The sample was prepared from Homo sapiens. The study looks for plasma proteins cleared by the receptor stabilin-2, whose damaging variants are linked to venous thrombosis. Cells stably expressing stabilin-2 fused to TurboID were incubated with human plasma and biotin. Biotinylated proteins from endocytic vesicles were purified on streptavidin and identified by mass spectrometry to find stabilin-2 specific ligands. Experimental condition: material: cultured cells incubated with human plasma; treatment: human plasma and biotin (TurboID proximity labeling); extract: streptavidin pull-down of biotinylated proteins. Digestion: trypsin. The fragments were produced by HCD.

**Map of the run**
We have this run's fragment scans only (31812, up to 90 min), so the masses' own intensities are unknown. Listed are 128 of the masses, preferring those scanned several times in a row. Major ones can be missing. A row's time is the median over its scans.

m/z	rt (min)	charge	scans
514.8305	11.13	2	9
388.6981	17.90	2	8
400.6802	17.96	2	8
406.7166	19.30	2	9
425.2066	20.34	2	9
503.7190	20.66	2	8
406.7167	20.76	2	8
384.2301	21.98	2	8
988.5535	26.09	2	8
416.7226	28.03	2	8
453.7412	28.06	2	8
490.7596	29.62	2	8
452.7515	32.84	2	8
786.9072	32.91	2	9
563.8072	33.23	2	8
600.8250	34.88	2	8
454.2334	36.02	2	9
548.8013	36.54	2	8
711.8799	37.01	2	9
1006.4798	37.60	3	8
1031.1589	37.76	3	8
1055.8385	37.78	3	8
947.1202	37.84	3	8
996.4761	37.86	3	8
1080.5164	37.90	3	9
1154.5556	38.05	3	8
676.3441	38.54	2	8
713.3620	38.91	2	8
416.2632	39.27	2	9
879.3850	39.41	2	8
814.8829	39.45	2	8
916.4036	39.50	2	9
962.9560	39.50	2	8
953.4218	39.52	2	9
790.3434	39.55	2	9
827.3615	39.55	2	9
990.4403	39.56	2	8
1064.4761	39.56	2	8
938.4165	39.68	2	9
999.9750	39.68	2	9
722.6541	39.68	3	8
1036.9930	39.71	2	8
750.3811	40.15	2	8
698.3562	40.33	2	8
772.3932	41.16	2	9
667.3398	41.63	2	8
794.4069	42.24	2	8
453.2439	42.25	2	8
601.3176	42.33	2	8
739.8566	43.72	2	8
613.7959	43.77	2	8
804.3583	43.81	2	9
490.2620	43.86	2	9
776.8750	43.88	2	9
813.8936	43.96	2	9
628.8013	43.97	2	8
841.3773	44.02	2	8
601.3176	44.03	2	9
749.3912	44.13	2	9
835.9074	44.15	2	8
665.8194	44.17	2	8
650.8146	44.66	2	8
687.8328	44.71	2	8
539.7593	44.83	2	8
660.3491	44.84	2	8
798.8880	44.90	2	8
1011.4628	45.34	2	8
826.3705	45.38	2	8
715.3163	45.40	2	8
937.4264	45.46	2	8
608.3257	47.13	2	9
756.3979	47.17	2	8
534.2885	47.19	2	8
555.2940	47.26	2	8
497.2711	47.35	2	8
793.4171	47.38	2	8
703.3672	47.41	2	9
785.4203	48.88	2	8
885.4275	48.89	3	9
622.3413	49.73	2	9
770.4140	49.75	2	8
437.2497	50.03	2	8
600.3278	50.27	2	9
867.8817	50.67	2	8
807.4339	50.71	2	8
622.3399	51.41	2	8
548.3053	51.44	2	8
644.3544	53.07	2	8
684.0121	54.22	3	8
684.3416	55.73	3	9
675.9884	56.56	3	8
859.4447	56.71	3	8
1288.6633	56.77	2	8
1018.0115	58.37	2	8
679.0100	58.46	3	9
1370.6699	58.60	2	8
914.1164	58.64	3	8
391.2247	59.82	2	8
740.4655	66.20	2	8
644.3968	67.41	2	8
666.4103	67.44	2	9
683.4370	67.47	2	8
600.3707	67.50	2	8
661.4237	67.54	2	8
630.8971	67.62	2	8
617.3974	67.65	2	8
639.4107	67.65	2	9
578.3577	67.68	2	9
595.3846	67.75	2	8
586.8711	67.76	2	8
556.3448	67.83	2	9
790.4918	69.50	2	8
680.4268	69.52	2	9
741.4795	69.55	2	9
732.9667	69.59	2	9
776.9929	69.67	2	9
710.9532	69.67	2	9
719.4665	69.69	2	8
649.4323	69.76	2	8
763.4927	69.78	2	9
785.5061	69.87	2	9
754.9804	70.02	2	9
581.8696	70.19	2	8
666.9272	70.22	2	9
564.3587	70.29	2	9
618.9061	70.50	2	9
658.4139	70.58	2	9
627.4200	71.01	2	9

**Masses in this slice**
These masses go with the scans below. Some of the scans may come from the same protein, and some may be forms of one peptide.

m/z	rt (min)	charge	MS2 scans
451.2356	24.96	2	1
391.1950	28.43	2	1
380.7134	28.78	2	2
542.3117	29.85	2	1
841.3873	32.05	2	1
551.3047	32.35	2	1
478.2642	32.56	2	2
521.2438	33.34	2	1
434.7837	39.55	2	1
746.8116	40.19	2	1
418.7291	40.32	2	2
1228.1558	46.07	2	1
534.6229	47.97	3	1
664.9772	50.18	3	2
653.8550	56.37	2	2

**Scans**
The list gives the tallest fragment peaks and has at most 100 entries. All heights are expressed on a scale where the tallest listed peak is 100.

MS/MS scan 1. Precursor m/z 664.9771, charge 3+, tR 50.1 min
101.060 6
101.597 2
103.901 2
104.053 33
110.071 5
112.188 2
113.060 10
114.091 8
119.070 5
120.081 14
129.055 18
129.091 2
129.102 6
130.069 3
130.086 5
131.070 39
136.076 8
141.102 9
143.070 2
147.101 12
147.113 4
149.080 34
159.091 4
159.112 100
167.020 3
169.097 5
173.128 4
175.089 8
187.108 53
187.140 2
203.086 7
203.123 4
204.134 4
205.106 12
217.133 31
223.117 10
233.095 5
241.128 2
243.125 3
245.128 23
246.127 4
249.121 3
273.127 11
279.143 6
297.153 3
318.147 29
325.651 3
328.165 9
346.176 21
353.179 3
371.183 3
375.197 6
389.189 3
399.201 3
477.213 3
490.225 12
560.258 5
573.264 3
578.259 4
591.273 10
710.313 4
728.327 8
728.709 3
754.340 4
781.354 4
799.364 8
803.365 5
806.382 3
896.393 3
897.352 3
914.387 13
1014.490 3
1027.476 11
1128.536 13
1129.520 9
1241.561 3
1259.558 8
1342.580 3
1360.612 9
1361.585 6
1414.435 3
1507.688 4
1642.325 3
Plausible peptides: {"SVMAPFTMTIDAHTN(deam)GNGK": "95%"}
From: Apolipoprotein B-100 (APOB, P04114)
Matched peaks: 147.113 -> y(1); 204.134 -> y(2); 375.197 -> y(4); 490.225 -> y(5); 591.273 -> y(6); 728.327 -> y(7); 799.364 -> y(8); 914.387 -> y(9); 1027.476 -> y(10); 1128.536 -> y(11); 1259.558 -> y(12); 1360.612 -> y(13); 1507.688 -> y(14); 754.340 -> y(14)^2; 187.108 -> b(2); 318.147 -> b(3); 389.189 -> b(4); 129.102 -> y(1)-H2O; 130.086 -> y(1)-NH3; 573.264 -> y(6)-H2O; 710.313 -> y(7)-H2O; 781.354 -> y(8)-H2O; 896.393 -> y(9)-H2O; 897.352 -> y(9)-NH3; 1241.561 -> y(12)-H2O; 1342.580 -> y(13)-H2O; 169.097 -> b(2)-H2O; 159.112 -> a(2); 175.089 -> int. MA-CO; 203.086 -> int. MA; 217.133 -> int. PF-CO; 233.095 -> int. TM; 245.128 -> int. PF; 249.121 -> int. FT; 328.165 -> int. PFT-H2O; 346.176 -> int. PFT; 477.213 -> int. PFTM; 578.259 -> int. PFTMT; 104.053 -> imm(M); 110.071 -> imm(H); 120.081 -> imm(F)

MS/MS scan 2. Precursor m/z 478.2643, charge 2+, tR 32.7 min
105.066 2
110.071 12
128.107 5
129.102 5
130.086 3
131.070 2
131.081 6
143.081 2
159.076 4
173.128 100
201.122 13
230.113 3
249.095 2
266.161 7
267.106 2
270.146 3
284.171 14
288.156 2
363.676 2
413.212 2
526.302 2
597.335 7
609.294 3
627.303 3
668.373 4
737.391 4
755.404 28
Plausible peptides: {"SISAALEHK": "99%"}
From: Apolipoprotein B-100 (APOB, P04114)
Matched peaks: 284.171 -> y(2); 413.212 -> y(3); 526.302 -> y(4); 597.335 -> y(5); 668.373 -> y(6); 755.404 -> y(7); 201.122 -> b(2); 288.156 -> b(3); 129.102 -> y(1)-H2O; 130.086 -> y(1)-NH3; 266.161 -> y(2)-H2O; 737.391 -> y(7)-H2O; 270.146 -> b(3)-H2O; 173.128 -> a(2); 131.081 -> int. SA-CO; 143.081 -> int. AA; 159.076 -> int. SA; 230.113 -> int. SAA; 110.071 -> imm(H)

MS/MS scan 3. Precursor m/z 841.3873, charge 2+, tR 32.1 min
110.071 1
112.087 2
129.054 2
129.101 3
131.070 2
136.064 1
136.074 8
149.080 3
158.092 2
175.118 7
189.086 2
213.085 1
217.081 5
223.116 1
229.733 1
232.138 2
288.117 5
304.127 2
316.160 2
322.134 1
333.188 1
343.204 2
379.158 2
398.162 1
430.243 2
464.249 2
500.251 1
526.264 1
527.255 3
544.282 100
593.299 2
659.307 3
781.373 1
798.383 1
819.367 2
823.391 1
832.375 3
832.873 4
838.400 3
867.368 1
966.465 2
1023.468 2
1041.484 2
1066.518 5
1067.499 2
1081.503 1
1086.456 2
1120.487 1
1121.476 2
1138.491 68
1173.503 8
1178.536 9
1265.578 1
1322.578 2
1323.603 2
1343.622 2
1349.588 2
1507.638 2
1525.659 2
Plausible peptides: {"GTYGLSC(cam)QRDPNTGR": "99%"}
From: Apolipoprotein B-100 (APOB, P04114)
Matched peaks: 175.118 -> y(1); 232.138 -> y(2); 333.188 -> y(3); 544.282 -> y(5); 659.307 -> y(6); 322.134 -> b(3); 379.158 -> b(4); 867.368 -> b(8); 1023.468 -> b(9); 1138.491 -> b(10); 1349.588 -> b(12); 1507.638 -> b(14); 158.092 -> y(1)-NH3; 316.160 -> y(3)-NH3; 526.264 -> y(5)-H2O; 527.255 -> y(5)-NH3; 798.383 -> y(7)-NH3; 1086.456 -> y(9)-NH3; 1173.503 -> y(10)-NH3; 1343.622 -> y(12)-NH3; 304.127 -> b(3)-H2O; 1120.487 -> b(10)-H2O; 1121.476 -> b(10)-NH3; 832.375 -> prec-H2O^2; 832.873 -> prec-NH3^2; 213.085 -> int. DP; 112.087 -> imm(R-NH3); 136.074 -> imm(Y)
Apparently also in the isolation window: SEAAGSPDQGSTYSPAR (2+, m/z 840.88): 217.081 -> b(2); 288.117 -> b(3); 593.299 -> y(5); 838.400 -> y(8); 966.465 -> y(9); 1178.536 -> y(11); 1265.578 -> y(12)

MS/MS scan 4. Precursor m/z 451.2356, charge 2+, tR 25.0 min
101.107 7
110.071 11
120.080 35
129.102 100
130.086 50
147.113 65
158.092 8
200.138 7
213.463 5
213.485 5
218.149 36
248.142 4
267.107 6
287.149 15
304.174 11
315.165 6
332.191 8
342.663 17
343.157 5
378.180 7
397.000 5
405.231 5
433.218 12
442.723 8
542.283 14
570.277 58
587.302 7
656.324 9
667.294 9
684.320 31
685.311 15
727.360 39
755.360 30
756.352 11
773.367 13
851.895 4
Plausible peptides: {"FREHNAK": "98%"}
From: Apolipoprotein B-100 (APOB, P04114)
Matched peaks: 147.113 -> y(1); 218.149 -> y(2); 332.191 -> y(3); 304.174 -> b(2); 433.218 -> b(3); 570.277 -> b(4); 684.320 -> b(5); 342.663 -> b(5)^2; 755.360 -> b(6); 378.180 -> b(6)^2; 129.102 -> y(1)-H2O; 130.086 -> y(1)-NH3; 200.138 -> y(2)-H2O; 315.165 -> y(3)-NH3; 287.149 -> b(2)-NH3; 667.294 -> b(5)-NH3; 542.283 -> a(4); 656.324 -> a(5); 727.360 -> a(6); 442.723 -> prec-NH3^2; 267.107 -> int. EH; 101.107 -> imm(K); 110.071 -> imm(H); 120.080 -> imm(F)

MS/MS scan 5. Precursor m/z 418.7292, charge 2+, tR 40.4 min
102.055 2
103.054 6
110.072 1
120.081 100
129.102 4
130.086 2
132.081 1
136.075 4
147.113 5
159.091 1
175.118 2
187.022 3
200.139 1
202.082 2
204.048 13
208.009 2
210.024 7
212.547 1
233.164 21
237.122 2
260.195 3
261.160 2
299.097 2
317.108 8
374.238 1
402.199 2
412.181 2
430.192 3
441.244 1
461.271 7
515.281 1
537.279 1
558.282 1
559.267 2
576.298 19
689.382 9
Plausible peptides: {"FLDSNIK": "95%"}
From: Apolipoprotein B-100 (APOB, P04114)
Matched peaks: 147.113 -> y(1); 260.195 -> y(2); 374.238 -> y(3); 461.271 -> y(4); 576.298 -> y(5); 689.382 -> y(6); 261.160 -> b(2); 129.102 -> y(1)-H2O; 130.086 -> y(1)-NH3; 558.282 -> y(5)-H2O; 559.267 -> y(5)-NH3; 233.164 -> a(2); 202.082 -> int. SN; 299.097 -> int. DSN-H2O; 317.108 -> int. DSN; 430.192 -> int. LDSN; 120.081 -> imm(F)

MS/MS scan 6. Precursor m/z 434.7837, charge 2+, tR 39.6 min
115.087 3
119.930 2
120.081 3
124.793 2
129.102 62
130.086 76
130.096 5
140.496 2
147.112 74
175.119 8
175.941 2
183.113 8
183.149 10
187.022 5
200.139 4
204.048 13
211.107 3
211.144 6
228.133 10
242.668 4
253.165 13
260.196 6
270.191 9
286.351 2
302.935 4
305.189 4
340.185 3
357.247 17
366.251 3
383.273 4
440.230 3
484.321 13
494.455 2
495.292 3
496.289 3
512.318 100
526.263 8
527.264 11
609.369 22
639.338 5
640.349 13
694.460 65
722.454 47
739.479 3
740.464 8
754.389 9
Plausible peptides: {"LRLEPLK": "99%"}
From: Apolipoprotein B-100 (APOB, P04114)
Matched peaks: 147.112 -> y(1); 260.196 -> y(2); 357.247 -> y(3); 270.191 -> b(2); 383.273 -> b(3); 512.318 -> b(4); 609.369 -> b(5); 305.189 -> b(5)^2; 722.454 -> b(6); 129.102 -> y(1)-H2O; 130.086 -> y(1)-NH3; 253.165 -> b(2)-NH3; 366.251 -> b(3)-NH3; 495.292 -> b(4)-NH3; 484.321 -> a(4); 694.460 -> a(6); 183.149 -> int. PL-CO; 211.144 -> int. PL; 340.185 -> int. LEP; 496.289 -> int. RLEP

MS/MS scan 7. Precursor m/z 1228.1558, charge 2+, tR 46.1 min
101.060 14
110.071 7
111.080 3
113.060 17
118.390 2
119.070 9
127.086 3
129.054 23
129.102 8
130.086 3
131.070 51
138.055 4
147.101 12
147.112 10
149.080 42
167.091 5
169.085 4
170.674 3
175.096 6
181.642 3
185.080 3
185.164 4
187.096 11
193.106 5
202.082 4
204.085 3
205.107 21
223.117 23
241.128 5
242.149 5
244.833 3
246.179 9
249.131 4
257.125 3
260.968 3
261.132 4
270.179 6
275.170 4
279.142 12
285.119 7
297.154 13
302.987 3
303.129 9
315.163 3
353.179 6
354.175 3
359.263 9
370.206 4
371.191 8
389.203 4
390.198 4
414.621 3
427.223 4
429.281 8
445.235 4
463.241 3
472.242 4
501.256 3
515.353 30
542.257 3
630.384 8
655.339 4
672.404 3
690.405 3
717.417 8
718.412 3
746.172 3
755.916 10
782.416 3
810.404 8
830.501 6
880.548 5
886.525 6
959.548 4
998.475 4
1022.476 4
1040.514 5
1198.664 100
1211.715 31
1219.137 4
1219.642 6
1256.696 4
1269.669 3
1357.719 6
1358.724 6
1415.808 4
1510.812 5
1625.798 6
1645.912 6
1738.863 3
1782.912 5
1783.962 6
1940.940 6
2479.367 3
Plausible peptides: {"SNTVASLHTEKNTLELSN(deam)GVIVK": "99%"}
From: Apolipoprotein B-100 (APOB, P04114)
Matched peaks: 147.112 -> y(1); 246.179 -> y(2); 359.263 -> y(3); 515.353 -> y(5); 630.384 -> y(6); 717.417 -> y(7); 830.501 -> y(8); 959.548 -> y(9); 1415.808 -> y(13); 1645.912 -> y(15); 202.082 -> b(2); 303.129 -> b(3); 810.404 -> b(8); 1040.514 -> b(10); 1625.798 -> b(15); 1738.863 -> b(16); 1940.940 -> b(18); 129.102 -> y(1)-H2O; 130.086 -> y(1)-NH3; 285.119 -> b(3)-H2O; 542.257 -> b(6)-H2O; 655.339 -> b(7)-H2O; 1022.476 -> b(10)-H2O; 782.416 -> a(8); 1219.137 -> prec-H2O^2; 1219.642 -> prec-NH3^2; 270.179 -> int. GVI; 110.071 -> imm(H)

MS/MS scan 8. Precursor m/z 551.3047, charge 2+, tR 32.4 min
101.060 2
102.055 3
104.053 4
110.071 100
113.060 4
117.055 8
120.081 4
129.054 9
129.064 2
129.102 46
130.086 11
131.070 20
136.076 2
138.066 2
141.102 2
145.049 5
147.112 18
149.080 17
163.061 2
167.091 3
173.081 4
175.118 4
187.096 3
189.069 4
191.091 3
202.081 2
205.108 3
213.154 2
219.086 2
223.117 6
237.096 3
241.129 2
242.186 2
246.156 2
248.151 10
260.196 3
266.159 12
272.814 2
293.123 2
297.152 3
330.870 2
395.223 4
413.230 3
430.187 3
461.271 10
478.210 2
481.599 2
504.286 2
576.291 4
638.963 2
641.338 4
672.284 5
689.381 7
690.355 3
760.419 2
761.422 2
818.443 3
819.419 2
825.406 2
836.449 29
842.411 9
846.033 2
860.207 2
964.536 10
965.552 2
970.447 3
Compared with scan 5, the neutral mass is about 265.15 Da heavier. The peaks in common include scan 5's y(1), y(2), y(4), y(5) and y(6).
Plausible peptides: {"HKFLDSNIK": "99%"}
From: Apolipoprotein B-100 (APOB, P04114)
Matched peaks: 147.112 -> y(1); 260.196 -> y(2); 461.271 -> y(4); 576.291 -> y(5); 689.381 -> y(6); 836.449 -> y(7); 964.536 -> y(8); 266.159 -> b(2); 413.230 -> b(3); 641.338 -> b(5); 842.411 -> b(7); 129.102 -> y(1)-H2O; 130.086 -> y(1)-NH3; 242.186 -> y(2)-H2O; 818.443 -> y(7)-H2O; 819.419 -> y(7)-NH3; 248.151 -> b(2)-H2O; 395.223 -> b(3)-H2O; 202.081 -> int. SN; 110.071 -> imm(H); 120.081 -> imm(F)

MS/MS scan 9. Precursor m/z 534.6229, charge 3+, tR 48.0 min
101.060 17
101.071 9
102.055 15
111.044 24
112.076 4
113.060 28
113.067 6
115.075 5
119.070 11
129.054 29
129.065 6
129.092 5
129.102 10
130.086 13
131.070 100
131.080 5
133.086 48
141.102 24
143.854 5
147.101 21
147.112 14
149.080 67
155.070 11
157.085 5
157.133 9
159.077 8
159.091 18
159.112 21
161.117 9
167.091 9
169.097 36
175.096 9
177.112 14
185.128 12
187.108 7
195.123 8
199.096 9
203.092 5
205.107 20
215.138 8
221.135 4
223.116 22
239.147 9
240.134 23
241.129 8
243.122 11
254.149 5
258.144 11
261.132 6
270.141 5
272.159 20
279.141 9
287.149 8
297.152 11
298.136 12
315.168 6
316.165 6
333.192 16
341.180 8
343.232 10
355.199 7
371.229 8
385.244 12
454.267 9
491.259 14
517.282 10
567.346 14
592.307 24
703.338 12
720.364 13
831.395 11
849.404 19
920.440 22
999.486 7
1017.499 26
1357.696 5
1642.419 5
Plausible peptides: {"VSALLTPAEQTGTWK": "99%"}
From: Apolipoprotein B-100 (APOB, P04114)
Matched peaks: 147.112 -> y(1); 333.192 -> y(2); 491.259 -> y(4); 592.307 -> y(5); 720.364 -> y(6); 849.404 -> y(7); 920.440 -> y(8); 1017.499 -> y(9); 187.108 -> b(2); 258.144 -> b(3); 371.229 -> b(4); 129.102 -> y(1)-H2O; 130.086 -> y(1)-NH3; 316.165 -> y(2)-NH3; 703.338 -> y(6)-NH3; 831.395 -> y(7)-H2O; 999.486 -> y(9)-H2O; 169.097 -> b(2)-H2O; 240.134 -> b(3)-H2O; 567.346 -> b(6)-H2O; 159.112 -> a(2); 343.232 -> a(4); 254.149 -> int. SAL-H2O; 272.159 -> int. SAL; 298.136 -> int. PAE; 385.244 -> int. SALL; 101.071 -> imm(Q); 102.055 -> imm(E); 159.091 -> imm(W)

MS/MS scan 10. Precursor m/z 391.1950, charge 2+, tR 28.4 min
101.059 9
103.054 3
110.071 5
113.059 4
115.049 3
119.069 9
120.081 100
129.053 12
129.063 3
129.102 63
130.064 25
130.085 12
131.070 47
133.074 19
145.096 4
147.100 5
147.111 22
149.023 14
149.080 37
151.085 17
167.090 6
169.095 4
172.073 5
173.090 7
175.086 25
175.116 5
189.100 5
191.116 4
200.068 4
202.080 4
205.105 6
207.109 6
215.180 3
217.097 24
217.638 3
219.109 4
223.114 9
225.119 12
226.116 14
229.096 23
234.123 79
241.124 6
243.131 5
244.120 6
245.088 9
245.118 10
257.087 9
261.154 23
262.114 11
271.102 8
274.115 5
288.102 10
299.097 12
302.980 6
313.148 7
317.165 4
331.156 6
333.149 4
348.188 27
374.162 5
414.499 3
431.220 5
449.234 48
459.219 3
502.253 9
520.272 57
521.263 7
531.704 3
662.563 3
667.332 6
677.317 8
Plausible peptides: {"NFATSNK": "99%"}
From: Apolipoprotein B-100 (APOB, P04114)
Matched peaks: 147.111 -> y(1); 261.154 -> y(2); 348.188 -> y(3); 449.234 -> y(4); 225.119 -> y(4)^2; 520.272 -> y(5); 667.332 -> y(6); 262.114 -> b(2); 333.149 -> b(3); 129.102 -> y(1)-H2O; 130.085 -> y(1)-NH3; 331.156 -> y(3)-NH3; 431.220 -> y(4)-H2O; 502.253 -> y(5)-H2O; 245.088 -> b(2)-NH3; 234.123 -> a(2); 145.096 -> int. AT-CO; 173.090 -> int. AT; 191.116 -> int. FA-CO; 202.080 -> int. SN; 219.109 -> int. FA; 374.162 -> int. ATSN; 120.081 -> imm(F)

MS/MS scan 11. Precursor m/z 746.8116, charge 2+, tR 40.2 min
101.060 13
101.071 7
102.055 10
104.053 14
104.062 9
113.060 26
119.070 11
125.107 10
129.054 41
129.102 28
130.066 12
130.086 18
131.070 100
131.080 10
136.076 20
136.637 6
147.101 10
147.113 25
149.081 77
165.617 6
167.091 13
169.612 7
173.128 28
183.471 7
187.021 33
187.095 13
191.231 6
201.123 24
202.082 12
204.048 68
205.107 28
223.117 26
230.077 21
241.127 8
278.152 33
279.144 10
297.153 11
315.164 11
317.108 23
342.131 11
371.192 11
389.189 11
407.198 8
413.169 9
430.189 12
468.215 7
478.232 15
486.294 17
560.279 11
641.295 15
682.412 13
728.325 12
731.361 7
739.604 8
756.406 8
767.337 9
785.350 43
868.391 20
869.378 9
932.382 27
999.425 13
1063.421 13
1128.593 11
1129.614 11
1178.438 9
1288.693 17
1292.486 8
Plausible peptides: {"LSNDMM(ox)GSYAEMK": "98%"}
From: Apolipoprotein B-100 (APOB, P04114)
Matched peaks: 147.113 -> y(1); 278.152 -> y(2); 407.198 -> y(3); 478.232 -> y(4); 641.295 -> y(5); 728.325 -> y(6); 785.350 -> y(7); 932.382 -> y(8); 1063.421 -> y(9); 1178.438 -> y(10); 1292.486 -> y(11); 201.123 -> b(2); 315.164 -> b(3); 430.189 -> b(4); 129.102 -> y(1)-H2O; 130.086 -> y(1)-NH3; 389.189 -> y(3)-H2O; 767.337 -> y(7)-H2O; 999.425 -> y(9)-CH4SO; 297.153 -> b(3)-H2O; 413.169 -> b(4)-NH3; 173.128 -> a(2); 317.108 -> int. SND; 102.055 -> imm(E); 104.053 -> imm(M); 136.076 -> imm(Y)

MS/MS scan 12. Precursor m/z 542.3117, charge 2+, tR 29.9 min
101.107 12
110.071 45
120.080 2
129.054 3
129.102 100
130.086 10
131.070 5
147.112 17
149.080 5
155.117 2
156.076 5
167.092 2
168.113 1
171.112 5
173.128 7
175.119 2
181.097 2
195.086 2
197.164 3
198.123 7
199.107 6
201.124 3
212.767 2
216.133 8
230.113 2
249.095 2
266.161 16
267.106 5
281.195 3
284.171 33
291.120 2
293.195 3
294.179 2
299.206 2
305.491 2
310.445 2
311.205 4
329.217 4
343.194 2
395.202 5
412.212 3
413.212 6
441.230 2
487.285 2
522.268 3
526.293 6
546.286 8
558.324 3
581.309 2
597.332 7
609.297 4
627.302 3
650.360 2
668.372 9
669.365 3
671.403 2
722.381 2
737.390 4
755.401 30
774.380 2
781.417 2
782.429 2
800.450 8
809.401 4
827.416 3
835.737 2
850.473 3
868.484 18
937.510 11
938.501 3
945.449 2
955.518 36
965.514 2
Compared with scan 2, this peptide measures about 128.09 Da heavier. The peaks in common include scan 2's y(2), y(3), y(4), y(5), y(6) and y(7). Shifted by that mass: scan 2's b(2) to 329.217 (b(3) here).
Plausible peptides: {"KSISAALEHK": "99%"}
From: Apolipoprotein B-100 (APOB, P04114)
Matched peaks: 147.112 -> y(1); 284.171 -> y(2); 413.212 -> y(3); 526.293 -> y(4); 597.332 -> y(5); 668.372 -> y(6); 755.401 -> y(7); 868.484 -> y(8); 955.518 -> y(9); 216.133 -> b(2); 329.217 -> b(3); 487.285 -> b(5); 558.324 -> b(6); 671.403 -> b(7); 800.450 -> b(8); 937.510 -> b(9); 129.102 -> y(1)-H2O; 130.086 -> y(1)-NH3; 266.161 -> y(2)-H2O; 395.202 -> y(3)-H2O; 650.360 -> y(6)-H2O; 737.390 -> y(7)-H2O; 850.473 -> y(8)-H2O; 198.123 -> b(2)-H2O; 199.107 -> b(2)-NH3; 311.205 -> b(3)-H2O; 101.107 -> a(1); 173.128 -> int. SI-CO; 201.124 -> int. SI; 230.113 -> int. SAA; 249.095 -> int. EH-H2O; 267.106 -> int. EH; 343.194 -> int. ISAA; 110.071 -> imm(H)

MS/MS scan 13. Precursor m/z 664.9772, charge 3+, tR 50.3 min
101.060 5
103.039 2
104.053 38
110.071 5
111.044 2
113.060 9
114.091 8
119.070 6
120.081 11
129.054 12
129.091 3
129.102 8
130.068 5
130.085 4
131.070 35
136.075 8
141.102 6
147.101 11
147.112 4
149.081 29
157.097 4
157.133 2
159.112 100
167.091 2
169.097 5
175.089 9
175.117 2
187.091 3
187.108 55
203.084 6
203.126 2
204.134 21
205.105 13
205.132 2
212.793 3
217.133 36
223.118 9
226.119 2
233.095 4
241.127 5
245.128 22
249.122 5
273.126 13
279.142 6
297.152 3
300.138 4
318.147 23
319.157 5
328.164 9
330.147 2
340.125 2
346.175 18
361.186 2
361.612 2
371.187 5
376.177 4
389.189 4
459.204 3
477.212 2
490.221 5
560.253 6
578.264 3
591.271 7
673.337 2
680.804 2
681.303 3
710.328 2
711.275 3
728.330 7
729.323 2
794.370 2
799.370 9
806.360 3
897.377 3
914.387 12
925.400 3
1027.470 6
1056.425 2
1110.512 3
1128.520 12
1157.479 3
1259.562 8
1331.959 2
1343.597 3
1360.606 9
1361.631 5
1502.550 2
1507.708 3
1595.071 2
Same precursor as scan 1 and at about the same time. A modification may sit on another residue here, which would move the fragments between the two sites. The peaks in common include that scan's y(7), y(8), y(9), y(10), y(11), y(12), y(13) and y(14).
Plausible peptides: {"SVMAPFTMTIDAHTNGN(deam)GK": "98%"}
From: Apolipoprotein B-100 (APOB, P04114)
Matched peaks: 147.112 -> y(1); 204.134 -> y(2); 319.157 -> y(3); 376.177 -> y(4); 490.221 -> y(5); 591.271 -> y(6); 728.330 -> y(7); 799.370 -> y(8); 914.387 -> y(9); 1027.470 -> y(10); 1128.520 -> y(11); 1259.562 -> y(12); 1360.606 -> y(13); 680.804 -> y(13)^2; 1507.708 -> y(14); 187.108 -> b(2); 318.147 -> b(3); 389.189 -> b(4); 129.102 -> y(1)-H2O; 130.085 -> y(1)-NH3; 710.328 -> y(7)-H2O; 897.377 -> y(9)-NH3; 1110.512 -> y(11)-H2O; 1343.597 -> y(13)-NH3; 794.370 -> y(15)-NH3^2; 169.097 -> b(2)-H2O; 300.138 -> b(3)-H2O; 159.112 -> a(2); 361.186 -> a(4); 175.089 -> int. MA-CO; 203.084 -> int. MA; 217.133 -> int. PF-CO; 233.095 -> int. TM; 245.128 -> int. PF; 249.122 -> int. FT; 328.164 -> int. PFT-H2O; 346.175 -> int. PFT; 477.212 -> int. PFTM; 578.264 -> int. PFTMT; 104.053 -> imm(M); 110.071 -> imm(H); 120.081 -> imm(F); 681.303 -> y(13)^2 isotope

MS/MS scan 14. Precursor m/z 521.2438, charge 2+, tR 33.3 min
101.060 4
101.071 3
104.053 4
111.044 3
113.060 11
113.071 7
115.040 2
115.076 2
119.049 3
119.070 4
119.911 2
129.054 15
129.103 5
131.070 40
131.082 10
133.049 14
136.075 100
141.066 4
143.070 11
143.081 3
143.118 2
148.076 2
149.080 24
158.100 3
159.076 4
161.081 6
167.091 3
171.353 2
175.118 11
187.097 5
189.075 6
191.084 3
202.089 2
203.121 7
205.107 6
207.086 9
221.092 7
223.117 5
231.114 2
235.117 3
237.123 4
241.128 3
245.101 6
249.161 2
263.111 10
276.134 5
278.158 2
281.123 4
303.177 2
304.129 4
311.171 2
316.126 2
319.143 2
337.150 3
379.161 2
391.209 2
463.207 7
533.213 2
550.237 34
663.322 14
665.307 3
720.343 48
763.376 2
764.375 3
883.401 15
Plausible peptides: {"GTYGLSC(cam)QR": "99%"}
From: Apolipoprotein B-100 (APOB, P04114)
Matched peaks: 175.118 -> y(1); 303.177 -> y(2); 463.207 -> y(3); 550.237 -> y(4); 663.322 -> y(5); 720.343 -> y(6); 883.401 -> y(7); 159.076 -> b(2); 379.161 -> b(4); 533.213 -> y(4)-NH3; 141.066 -> b(2)-H2O; 304.129 -> b(3)-H2O; 131.082 -> a(2); 221.092 -> int. YG; 101.071 -> imm(Q); 136.075 -> imm(Y)

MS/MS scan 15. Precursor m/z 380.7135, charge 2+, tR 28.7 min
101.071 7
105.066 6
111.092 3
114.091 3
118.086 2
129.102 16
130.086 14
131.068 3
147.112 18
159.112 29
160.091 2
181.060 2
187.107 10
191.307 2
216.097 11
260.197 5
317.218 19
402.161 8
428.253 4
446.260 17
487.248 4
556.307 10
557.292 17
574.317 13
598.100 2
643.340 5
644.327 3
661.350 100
Plausible peptides: {"VSQEGLK": "99%"}
From: Apolipoprotein B-100 (APOB, P04114)
Matched peaks: 147.112 -> y(1); 260.197 -> y(2); 317.218 -> y(3); 446.260 -> y(4); 574.317 -> y(5); 661.350 -> y(6); 187.107 -> b(2); 129.102 -> y(1)-H2O; 130.086 -> y(1)-NH3; 428.253 -> y(4)-H2O; 556.307 -> y(5)-H2O; 557.292 -> y(5)-NH3; 643.340 -> y(6)-H2O; 644.327 -> y(6)-NH3; 159.112 -> a(2); 216.097 -> int. SQ; 402.161 -> int. SQEG; 101.071 -> imm(Q)

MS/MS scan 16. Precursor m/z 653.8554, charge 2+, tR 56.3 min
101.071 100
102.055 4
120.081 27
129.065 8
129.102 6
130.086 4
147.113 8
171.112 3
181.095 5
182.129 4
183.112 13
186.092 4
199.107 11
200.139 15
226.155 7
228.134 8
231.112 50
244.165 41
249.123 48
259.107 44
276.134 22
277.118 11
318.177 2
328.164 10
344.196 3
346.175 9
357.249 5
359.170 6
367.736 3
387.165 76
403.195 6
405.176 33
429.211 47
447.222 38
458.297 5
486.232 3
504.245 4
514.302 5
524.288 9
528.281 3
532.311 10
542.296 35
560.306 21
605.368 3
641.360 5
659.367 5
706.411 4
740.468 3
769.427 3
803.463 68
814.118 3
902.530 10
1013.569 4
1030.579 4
Plausible peptides: {"EFQVPTFTIPK": "99%"}
From: Apolipoprotein B-100 (APOB, P04114)
Matched peaks: 147.113 -> y(1); 244.165 -> y(2); 357.249 -> y(3); 458.297 -> y(4); 605.368 -> y(5); 706.411 -> y(6); 803.463 -> y(7); 902.530 -> y(8); 1030.579 -> y(9); 277.118 -> b(2); 405.176 -> b(3); 504.245 -> b(4); 129.102 -> y(1)-H2O; 130.086 -> y(1)-NH3; 226.155 -> y(2)-H2O; 1013.569 -> y(9)-NH3; 259.107 -> b(2)-H2O; 387.165 -> b(3)-H2O; 486.232 -> b(4)-H2O; 102.055 -> a(1); 249.123 -> a(2); 171.112 -> int. PT-CO; 181.095 -> int. PT-H2O; 199.107 -> int. PT; 200.139 -> int. QV-CO; 228.134 -> int. QV; 276.134 -> int. FQ; 328.164 -> int. PTF-H2O; 346.175 -> int. PTF; 447.222 -> int. PTFT; 560.306 -> int. PTFTI; 101.071 -> imm(Q); 120.081 -> imm(F)

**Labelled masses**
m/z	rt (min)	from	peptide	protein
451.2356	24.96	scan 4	FREHNAK	APOB
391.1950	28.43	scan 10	NFATSNK	APOB
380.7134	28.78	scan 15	VSQEGLK	APOB
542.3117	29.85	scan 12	KSISAALEHK	APOB
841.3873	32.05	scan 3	GTYGLSC(cam)QRDPNTGR	APOB
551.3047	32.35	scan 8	HKFLDSNIK	APOB
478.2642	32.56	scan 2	SISAALEHK	APOB
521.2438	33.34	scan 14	GTYGLSC(cam)QR	APOB
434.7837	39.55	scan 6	LRLEPLK	APOB
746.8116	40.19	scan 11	LSNDMM(ox)GSYAEMK	APOB
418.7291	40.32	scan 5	FLDSNIK	APOB
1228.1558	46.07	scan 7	SNTVASLHTEKNTLELSN(deam)GVIVK	APOB
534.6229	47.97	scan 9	VSALLTPAEQTGTWK	APOB
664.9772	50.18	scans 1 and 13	SVMAPFTMTIDAHTNGN(deam)GK	APOB
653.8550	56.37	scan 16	EFQVPTFTIPK	APOB

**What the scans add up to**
- Scans 1, 2, 3, 4, 5, 6, 7, 8, 9, 10, 11, 12, 13, 14, 15 and 16: 15 peptides of Apolipoprotein B-100 (APOB, P04114). These scans cover residues 1334-1344, 1428-1436, 1499-1513, 1580-1586, 1690-1696, 1731-1750, 1814-1820, 1898-1916, 1958-1982 and 2854-2876 of its 4563 residues.